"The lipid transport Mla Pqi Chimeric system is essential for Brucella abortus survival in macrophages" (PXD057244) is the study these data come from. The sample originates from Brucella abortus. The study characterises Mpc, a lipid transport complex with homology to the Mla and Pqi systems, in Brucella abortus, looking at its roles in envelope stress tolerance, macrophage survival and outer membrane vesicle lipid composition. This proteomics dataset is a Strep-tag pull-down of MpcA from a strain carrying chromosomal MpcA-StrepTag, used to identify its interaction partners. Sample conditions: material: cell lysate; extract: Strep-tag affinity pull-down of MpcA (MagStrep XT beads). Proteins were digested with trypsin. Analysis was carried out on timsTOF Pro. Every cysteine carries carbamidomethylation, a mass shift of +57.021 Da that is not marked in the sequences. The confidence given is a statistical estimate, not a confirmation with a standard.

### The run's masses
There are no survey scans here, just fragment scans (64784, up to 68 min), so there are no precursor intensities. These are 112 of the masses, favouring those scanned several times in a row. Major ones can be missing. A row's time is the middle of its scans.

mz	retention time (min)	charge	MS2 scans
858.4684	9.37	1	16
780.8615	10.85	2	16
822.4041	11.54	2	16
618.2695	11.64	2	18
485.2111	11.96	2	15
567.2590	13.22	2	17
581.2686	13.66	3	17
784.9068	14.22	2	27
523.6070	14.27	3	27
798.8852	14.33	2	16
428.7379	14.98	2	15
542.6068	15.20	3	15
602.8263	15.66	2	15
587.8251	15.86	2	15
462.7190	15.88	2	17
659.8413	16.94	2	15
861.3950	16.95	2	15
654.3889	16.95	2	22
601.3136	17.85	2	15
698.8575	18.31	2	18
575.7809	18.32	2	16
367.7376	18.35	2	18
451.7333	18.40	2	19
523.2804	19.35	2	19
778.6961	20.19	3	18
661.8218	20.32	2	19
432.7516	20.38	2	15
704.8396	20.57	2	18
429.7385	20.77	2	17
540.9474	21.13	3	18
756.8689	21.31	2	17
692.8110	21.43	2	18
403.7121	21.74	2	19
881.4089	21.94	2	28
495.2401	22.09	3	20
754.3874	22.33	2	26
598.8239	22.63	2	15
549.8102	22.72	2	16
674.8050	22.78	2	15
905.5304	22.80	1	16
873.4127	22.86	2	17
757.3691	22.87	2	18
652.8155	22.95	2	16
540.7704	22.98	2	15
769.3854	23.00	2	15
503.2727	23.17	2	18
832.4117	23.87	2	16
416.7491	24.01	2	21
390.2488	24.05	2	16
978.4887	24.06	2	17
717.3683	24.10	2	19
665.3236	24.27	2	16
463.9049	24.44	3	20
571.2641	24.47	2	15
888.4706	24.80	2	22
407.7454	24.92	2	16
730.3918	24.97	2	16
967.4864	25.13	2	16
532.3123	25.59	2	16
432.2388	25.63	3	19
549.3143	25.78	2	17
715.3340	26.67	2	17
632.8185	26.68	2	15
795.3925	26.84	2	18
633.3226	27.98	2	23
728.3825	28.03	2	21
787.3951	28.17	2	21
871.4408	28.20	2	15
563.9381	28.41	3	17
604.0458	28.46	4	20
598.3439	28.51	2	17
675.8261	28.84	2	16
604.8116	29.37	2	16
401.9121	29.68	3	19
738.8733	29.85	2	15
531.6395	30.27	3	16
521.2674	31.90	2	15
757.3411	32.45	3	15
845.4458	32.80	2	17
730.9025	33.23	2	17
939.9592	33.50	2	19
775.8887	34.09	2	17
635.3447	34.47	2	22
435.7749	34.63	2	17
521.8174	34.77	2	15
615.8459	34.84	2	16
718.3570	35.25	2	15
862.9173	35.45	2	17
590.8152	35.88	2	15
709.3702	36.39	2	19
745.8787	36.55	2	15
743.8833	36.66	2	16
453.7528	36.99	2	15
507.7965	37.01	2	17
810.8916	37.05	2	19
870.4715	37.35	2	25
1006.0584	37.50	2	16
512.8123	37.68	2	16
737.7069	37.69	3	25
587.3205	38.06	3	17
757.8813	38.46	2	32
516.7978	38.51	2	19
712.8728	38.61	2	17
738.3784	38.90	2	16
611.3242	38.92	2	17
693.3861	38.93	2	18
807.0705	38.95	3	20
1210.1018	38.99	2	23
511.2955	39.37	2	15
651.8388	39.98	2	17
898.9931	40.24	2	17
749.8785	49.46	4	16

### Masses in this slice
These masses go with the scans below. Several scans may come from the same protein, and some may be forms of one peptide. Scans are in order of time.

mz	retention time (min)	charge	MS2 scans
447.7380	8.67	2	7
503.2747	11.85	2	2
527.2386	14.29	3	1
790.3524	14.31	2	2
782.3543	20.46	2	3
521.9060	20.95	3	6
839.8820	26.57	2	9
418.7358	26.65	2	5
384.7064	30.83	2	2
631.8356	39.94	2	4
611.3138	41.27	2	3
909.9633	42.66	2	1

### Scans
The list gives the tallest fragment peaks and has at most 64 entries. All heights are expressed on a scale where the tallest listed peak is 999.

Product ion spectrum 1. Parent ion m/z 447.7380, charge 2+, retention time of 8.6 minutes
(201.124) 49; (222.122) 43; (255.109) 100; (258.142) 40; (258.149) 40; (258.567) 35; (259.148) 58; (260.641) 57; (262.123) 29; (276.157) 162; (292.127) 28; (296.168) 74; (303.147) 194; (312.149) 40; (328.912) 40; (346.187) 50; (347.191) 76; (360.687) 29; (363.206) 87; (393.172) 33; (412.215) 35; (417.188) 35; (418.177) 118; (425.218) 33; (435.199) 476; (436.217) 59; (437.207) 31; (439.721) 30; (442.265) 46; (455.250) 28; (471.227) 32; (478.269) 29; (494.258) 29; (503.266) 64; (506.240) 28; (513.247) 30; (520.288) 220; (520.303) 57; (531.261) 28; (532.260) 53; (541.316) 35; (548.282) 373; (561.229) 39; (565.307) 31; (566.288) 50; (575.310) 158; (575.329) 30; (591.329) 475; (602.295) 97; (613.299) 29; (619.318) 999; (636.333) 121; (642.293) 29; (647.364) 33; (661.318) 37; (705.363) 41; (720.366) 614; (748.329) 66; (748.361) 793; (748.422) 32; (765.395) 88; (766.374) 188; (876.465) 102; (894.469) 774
Peak identities: 276.157 y2, 347.191 y3, 575.310 y5, 435.199 b3, 548.282 b4, 619.318 b5, 748.361 b6, 258.142 y2-18, 442.265 y4-18, 303.147 b2-17, 417.188 b3-18, 418.177 b3-17, 531.261 b4-17, 602.295 b5-17, 520.288 a4, 720.366 a6, 894.469 p
First choice: YRDLAEK
ID confidence: 99%
Protein: Carbonic anhydrase (BAB1_1837, Q2YLK1)

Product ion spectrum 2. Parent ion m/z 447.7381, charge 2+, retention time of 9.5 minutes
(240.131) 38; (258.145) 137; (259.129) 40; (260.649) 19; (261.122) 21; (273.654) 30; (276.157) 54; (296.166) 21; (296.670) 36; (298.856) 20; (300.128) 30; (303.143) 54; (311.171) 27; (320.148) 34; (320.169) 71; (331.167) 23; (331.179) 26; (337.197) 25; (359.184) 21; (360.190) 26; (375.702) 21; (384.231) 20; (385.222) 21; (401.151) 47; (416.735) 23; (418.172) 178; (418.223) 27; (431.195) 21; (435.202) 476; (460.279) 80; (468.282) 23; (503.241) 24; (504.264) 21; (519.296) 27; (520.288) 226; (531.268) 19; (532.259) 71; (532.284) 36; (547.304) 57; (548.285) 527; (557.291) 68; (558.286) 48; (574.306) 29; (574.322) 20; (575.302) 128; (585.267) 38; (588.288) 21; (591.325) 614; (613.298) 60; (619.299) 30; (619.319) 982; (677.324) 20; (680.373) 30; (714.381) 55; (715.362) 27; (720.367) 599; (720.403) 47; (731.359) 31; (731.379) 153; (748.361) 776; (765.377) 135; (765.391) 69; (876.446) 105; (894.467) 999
Same precursor as scan 1. Shared peaks include that scan's b3, b4, b5, b6, y2 and y5.
Peak identities: 276.157 y2, 460.279 y4, 575.302 y5, 320.169 b2, 435.202 b3, 548.285 b4, 619.319 b5, 748.361 b6, 258.145 y2-18, 259.129 y2-17, 557.291 y5-18, 558.286 y5-17, 714.381 y6-17, 303.143 b2-17, 418.172 b3-17, 520.288 a4, 591.325 a5, 720.367 a6, 894.467 p, 385.222 int(RDL)
First choice: YRDLAEK
ID confidence: 99%
Protein: Carbonic anhydrase (BAB1_1837, Q2YLK1)

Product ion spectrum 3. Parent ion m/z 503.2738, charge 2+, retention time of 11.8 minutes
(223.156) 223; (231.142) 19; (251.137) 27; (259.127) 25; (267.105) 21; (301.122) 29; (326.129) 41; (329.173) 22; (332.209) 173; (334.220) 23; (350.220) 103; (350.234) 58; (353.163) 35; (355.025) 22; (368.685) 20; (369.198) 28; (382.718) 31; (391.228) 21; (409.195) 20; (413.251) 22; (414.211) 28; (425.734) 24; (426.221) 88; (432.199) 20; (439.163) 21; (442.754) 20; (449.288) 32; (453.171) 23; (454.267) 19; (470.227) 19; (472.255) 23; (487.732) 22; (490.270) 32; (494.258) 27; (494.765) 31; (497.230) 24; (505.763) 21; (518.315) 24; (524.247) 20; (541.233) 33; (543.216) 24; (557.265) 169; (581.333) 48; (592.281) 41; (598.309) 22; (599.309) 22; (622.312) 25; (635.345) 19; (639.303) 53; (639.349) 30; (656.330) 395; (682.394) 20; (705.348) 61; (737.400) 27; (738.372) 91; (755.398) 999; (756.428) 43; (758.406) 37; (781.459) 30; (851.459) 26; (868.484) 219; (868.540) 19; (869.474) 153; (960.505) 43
Peak identities: 369.198 y3, 426.221 y4, 557.265 y5, 656.330 y6, 755.398 y7, 868.484 y8, 350.220 b3, 449.288 b4, 409.195 y4-17, 639.303 y6-17, 738.372 y7-17, 851.459 y8-17, 332.209 b3-18, 223.156 a2, 494.765 p-17^2, 326.129 int(MGH)
First choice: HIVVMGHGR
ID confidence: 99%
Protein: Carbonic anhydrase (BAB1_1837, Q2YLK1)

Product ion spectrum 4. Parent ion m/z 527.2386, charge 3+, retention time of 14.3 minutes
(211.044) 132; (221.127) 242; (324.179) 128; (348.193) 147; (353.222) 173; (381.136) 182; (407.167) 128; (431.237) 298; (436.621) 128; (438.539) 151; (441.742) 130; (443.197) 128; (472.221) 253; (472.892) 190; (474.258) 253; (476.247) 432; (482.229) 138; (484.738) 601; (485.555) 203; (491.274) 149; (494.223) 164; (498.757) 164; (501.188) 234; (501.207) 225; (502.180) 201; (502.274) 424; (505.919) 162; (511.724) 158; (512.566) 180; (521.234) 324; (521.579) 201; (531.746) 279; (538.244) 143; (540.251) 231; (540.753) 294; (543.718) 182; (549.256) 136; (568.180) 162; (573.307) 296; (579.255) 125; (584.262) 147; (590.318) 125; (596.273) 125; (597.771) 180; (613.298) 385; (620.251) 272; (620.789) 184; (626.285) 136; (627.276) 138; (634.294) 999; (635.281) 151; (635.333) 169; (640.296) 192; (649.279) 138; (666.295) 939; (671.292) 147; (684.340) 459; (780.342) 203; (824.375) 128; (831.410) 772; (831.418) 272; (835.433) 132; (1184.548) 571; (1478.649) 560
Peak identities: 476.247 y4, 613.298 y5, 684.340 y6, 831.410 y7, 484.738 y8^2, 549.256 y9^2, 1184.548 y10, 666.295 y11^2, 1478.649 y12, 596.273 y5-17, 540.251 y9-18^2, 540.753 y9-17^2, 584.262 y10-17^2, 634.294 y11-64^2, 543.718 b9-18^2, 221.127 a2, 521.234 p-18^3, 501.207 int(SEHF)
First choice: TFM(ox)SEHFAHETAR
ID confidence: 99%
Protein: Carbonic anhydrase (BAB1_1837, Q2YLK1)

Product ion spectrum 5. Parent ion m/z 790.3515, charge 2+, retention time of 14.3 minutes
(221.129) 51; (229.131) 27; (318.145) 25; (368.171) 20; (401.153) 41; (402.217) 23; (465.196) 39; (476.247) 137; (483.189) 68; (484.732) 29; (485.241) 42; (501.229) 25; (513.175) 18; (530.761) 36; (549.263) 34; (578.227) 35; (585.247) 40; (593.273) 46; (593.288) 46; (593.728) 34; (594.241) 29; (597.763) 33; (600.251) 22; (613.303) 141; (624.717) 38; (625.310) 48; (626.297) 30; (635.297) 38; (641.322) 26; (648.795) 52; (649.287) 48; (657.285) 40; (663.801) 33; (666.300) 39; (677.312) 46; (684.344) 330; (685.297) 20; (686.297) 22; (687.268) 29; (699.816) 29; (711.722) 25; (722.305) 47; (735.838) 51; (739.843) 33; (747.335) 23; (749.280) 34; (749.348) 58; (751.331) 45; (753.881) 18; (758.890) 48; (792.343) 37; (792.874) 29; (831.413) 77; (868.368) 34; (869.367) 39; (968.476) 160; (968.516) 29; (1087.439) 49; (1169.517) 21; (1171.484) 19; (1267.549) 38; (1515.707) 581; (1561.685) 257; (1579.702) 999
The same neutral mass as scan 4, at another charge and at about the same time. Recurring here: that scan's y4, y5, y6, y7, y8^2, y9^2 and y11^2.
Peak identities: 476.247 y4, 613.303 y5, 684.344 y6, 831.413 y7, 968.476 y8, 484.732 y8^2, 549.263 y9^2, 666.300 y11^2, 483.189 b4, 749.280 b6, 229.131 y2-17, 657.285 y11-18^2, 685.297 b6-64, 221.129 a2, 1579.702 p
First choice: TFM(ox)SEHFAHETAR
ID confidence: 99%
Protein: Carbonic anhydrase (BAB1_1837, Q2YLK1)

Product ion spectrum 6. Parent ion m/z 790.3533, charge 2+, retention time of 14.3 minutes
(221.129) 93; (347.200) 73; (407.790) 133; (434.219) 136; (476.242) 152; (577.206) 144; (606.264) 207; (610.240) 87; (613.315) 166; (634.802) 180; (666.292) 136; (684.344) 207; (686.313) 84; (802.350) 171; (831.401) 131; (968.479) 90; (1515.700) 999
The same neutral mass as scan 4, at another charge and at about the same time. The peaks in common include that scan's y4, y6, y7 and y11^2.
Peak identities: 347.200 y3, 476.242 y4, 613.315 y5, 684.344 y6, 831.401 y7, 968.479 y8, 666.292 y11^2, 221.129 a2
First choice: TFM(ox)SEHFAHETAR
ID confidence: 99%
Protein: Carbonic anhydrase (BAB1_1837, Q2YLK1)

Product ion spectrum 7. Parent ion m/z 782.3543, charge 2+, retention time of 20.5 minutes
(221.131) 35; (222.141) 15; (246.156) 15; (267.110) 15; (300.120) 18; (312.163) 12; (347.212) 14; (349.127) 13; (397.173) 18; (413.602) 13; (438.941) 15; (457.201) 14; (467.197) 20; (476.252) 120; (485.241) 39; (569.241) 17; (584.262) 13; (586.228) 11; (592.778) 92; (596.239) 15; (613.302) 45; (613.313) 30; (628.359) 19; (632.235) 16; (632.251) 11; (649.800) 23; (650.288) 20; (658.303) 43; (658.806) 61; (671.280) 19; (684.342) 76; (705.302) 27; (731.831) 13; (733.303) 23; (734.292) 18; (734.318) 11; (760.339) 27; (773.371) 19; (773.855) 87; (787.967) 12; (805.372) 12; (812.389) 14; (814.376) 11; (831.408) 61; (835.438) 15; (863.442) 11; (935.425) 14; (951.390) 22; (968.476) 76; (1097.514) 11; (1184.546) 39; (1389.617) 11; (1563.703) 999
Relative to scan 5, the neutral mass is about 15.99 Da lighter. The peaks in common include scan 5's y4, y5, y6, y7 and y8. Shifted by that mass, divided by the ion's charge: scan 5's b4 to 467.197, b6 to 733.303, y11^2 to 658.303.
Peak identities: 246.156 y2, 476.252 y4, 613.302 y5, 684.342 y6, 831.408 y7, 968.476 y8, 1097.514 y9, 1184.546 y10, 592.778 y10^2, 658.303 y11^2, 731.831 y12^2, 467.197 b4, 596.239 b5, 733.303 b6, 951.390 b8, 1389.617 b12, 814.376 y7-17, 584.262 y10-17^2, 221.131 a2, 705.302 a6, 773.855 p-17^2, 1563.703 p, 658.806 y11^2 isotope
First choice: TFMSEHFAHETAR
ID confidence: 99%
Protein: Carbonic anhydrase (BAB1_1837, Q2YLK1)

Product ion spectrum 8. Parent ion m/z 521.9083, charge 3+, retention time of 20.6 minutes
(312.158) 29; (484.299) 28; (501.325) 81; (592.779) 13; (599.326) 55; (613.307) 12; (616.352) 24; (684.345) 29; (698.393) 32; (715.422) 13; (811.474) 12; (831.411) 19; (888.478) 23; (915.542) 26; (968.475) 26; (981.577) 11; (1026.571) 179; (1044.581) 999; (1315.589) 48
Same neutral mass as scan 7, at another charge and at about the same time. Shared peaks include that scan's y5, y6, y7, y8 and y10^2.
Peak identities: 613.307 y5, 684.345 y6, 831.411 y7, 968.475 y8, 592.779 y10^2, 1315.589 y11
First choice: TFMSEHFAHETAR
ID confidence: 90%
Protein: Carbonic anhydrase (BAB1_1837, Q2YLK1)
Another precursor seems to contribute: ESLVDGIRR/2 at m/z 522.79, with 501.325 y4, 616.352 y5, 715.422 y6, 915.542 y8

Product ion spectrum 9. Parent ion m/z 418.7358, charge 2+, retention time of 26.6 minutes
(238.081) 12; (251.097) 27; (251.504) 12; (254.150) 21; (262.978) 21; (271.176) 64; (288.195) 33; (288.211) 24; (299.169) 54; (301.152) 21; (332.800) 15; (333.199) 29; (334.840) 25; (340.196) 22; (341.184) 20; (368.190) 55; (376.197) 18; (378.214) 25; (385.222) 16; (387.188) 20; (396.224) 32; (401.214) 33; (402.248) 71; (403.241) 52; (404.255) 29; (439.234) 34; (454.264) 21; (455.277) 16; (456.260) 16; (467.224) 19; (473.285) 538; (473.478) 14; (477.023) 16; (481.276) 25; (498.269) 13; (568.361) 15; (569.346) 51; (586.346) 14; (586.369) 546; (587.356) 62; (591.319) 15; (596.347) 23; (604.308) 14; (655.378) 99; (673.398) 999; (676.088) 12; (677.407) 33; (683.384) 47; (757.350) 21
Peak identities: 402.248 y3, 473.285 y4, 586.369 y5, 673.398 y6, 271.176 y2-17, 385.222 y3-17, 456.260 y4-17, 569.346 y5-17, 655.378 y6-18, 299.169 int(LAN)
First choice: YSLANLR
ID confidence: 99%
Protein: Carbonic anhydrase (BAB1_1837, Q2YLK1)

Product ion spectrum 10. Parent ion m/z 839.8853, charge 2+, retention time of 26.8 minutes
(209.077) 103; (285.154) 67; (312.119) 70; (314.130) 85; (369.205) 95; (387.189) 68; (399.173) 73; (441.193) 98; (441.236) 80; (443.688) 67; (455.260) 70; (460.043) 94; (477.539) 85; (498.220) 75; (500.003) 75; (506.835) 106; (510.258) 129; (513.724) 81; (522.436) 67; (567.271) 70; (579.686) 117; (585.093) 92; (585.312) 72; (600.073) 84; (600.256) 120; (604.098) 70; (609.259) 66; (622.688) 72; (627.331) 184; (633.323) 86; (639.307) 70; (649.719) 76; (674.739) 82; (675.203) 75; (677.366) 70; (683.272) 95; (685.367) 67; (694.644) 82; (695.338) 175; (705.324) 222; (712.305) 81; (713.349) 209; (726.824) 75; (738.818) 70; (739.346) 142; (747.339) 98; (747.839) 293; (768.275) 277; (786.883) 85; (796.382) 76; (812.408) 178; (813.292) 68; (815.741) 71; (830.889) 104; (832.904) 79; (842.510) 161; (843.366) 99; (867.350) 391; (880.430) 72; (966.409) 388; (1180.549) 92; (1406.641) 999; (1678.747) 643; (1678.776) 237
Peak identities: 768.275 y6, 867.350 y7, 966.409 y8, 1180.549 y10, 1406.641 y12, 747.339 y13^2, 600.256 b6, 713.349 b7, 812.408 b8, 738.818 y13-17^2, 695.338 b7-18, 830.889 p-18^2, 1678.747 p, 441.236 int(PETL)
First choice: GQSPETLVVACCDSR
ID confidence: 99%
Protein: Carbonic anhydrase (BAB1_1837, Q2YLK1)

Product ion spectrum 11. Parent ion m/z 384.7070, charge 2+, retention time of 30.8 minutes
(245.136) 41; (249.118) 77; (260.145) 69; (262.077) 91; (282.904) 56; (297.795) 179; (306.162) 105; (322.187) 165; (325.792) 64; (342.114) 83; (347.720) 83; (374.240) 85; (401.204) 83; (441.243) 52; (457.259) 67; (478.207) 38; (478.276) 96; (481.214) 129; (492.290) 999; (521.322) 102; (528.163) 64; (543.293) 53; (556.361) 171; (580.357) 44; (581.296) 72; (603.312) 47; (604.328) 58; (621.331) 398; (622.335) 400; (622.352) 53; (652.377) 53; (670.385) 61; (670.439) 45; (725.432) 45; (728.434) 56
Peak identities: none made
First choice: no peptide assigned

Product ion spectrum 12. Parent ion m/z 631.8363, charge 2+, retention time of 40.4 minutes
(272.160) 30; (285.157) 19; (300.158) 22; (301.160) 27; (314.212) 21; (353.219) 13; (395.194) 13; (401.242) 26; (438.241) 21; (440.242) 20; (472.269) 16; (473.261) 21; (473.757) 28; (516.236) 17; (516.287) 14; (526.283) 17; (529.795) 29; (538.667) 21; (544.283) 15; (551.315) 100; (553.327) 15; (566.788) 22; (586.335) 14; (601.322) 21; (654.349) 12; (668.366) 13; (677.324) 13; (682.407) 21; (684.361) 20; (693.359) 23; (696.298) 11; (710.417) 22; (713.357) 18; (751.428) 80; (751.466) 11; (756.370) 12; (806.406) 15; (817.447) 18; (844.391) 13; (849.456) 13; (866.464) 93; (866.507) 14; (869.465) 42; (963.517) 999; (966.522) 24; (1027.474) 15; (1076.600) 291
Peak identities: 438.241 y4, 551.315 y5, 751.428 y7, 866.464 y8, 963.517 y9, 1076.600 y10, 300.158 b3, 473.261 y9-18^2, 473.757 y9-17^2, 529.795 y10-18^2, 272.160 a3
First choice: ADLPDSLLAGYK
ID confidence: 99%
Protein: Carbonic anhydrase (BAB1_1837, Q2YLK1)

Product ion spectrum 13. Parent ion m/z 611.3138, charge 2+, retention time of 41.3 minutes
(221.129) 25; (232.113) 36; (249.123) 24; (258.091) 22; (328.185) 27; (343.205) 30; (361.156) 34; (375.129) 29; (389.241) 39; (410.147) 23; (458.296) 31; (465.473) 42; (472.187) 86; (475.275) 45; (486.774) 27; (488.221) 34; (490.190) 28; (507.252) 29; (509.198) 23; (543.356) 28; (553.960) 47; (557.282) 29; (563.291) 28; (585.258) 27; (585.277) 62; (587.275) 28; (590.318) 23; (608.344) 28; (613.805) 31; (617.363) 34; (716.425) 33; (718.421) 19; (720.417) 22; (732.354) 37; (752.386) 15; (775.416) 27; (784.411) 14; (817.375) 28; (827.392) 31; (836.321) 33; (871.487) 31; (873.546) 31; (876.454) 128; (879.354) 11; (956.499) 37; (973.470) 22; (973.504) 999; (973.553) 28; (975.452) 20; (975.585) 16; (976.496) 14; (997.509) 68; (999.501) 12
Peak identities: 389.241 y3, 617.363 y5, 716.425 y6, 876.454 y7, 973.504 y8, 249.123 b2, 956.499 y8-17, 587.275 b5-18, 221.129 a2, 258.091 int(PC), 472.187 int(PCVD), 488.221 int(CVDI), 585.277 int(PCVDI)
First choice: TFPCVDILEK
ID confidence: 99%
Protein: Carbonic anhydrase (BAB1_1837, Q2YLK1)

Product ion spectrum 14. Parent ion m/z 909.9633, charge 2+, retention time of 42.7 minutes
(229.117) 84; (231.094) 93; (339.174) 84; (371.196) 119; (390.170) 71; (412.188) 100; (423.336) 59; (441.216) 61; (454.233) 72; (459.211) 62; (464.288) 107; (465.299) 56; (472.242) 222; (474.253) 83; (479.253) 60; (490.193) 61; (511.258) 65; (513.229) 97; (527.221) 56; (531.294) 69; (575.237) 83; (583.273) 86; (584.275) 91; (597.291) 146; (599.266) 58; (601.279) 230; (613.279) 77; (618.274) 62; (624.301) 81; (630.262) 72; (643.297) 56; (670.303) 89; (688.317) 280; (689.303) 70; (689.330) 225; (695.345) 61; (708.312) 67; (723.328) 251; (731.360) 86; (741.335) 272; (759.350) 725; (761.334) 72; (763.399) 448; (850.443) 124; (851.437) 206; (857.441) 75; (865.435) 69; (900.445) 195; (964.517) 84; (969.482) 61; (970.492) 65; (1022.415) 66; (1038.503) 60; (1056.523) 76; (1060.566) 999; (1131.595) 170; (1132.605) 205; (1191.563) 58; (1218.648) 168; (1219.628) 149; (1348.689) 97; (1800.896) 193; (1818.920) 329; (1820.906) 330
Peak identities: 464.288 y4, 763.399 y7, 850.443 y8, 1060.566 y10, 1131.595 y11, 1218.648 y12, 371.196 b4, 472.242 b5, 601.279 b6, 688.317 b7, 759.350 b8, 969.482 b10, 1056.523 b11, 865.435 y17-18^2, 454.233 b5-18, 583.273 b6-18, 670.303 b7-18, 741.335 b8-18, 1038.503 b11-18, 731.360 a8, 1818.920 p, 229.117 int(LD), 459.211 int(LDTE), 597.291 int(PLSPSD), 970.492 b10 isotope, 1132.605 y11 isotope
First choice: AALDTESAPLSPSDFIGK
ID confidence: 90%
Protein: Carbonic anhydrase (BAB1_1837, Q2YLK1)

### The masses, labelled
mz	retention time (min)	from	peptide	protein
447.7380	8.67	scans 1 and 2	YRDLAEK	Carbonic anhydrase (Q2YLK1)
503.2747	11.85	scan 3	HIVVMGHGR	Carbonic anhydrase (Q2YLK1)
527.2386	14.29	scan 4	TFM(ox)SEHFAHETAR	Carbonic anhydrase (Q2YLK1)
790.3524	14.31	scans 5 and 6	TFM(ox)SEHFAHETAR	Carbonic anhydrase (Q2YLK1)
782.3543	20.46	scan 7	TFMSEHFAHETAR	Carbonic anhydrase (Q2YLK1)
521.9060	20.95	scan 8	TFMSEHFAHETAR	Carbonic anhydrase (Q2YLK1)
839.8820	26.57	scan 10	GQSPETLVVACCDSR	Carbonic anhydrase (Q2YLK1)
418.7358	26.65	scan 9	YSLANLR	Carbonic anhydrase (Q2YLK1)
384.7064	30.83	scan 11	unlabelled	-
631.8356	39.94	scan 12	ADLPDSLLAGYK	Carbonic anhydrase (Q2YLK1)
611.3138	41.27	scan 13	TFPCVDILEK	Carbonic anhydrase (Q2YLK1)
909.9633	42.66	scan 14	AALDTESAPLSPSDFIGK	Carbonic anhydrase (Q2YLK1)

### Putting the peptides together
- Scans 1, 2, 3, 4, 5, 6, 7, 8, 9, 10, 12, 13 and 14: 8 peptides of Carbonic anhydrase (BAB1_1837, Q2YLK1). These scans cover residues 2-48, 99-107, 114-131 and 165-181 of its 214 residues.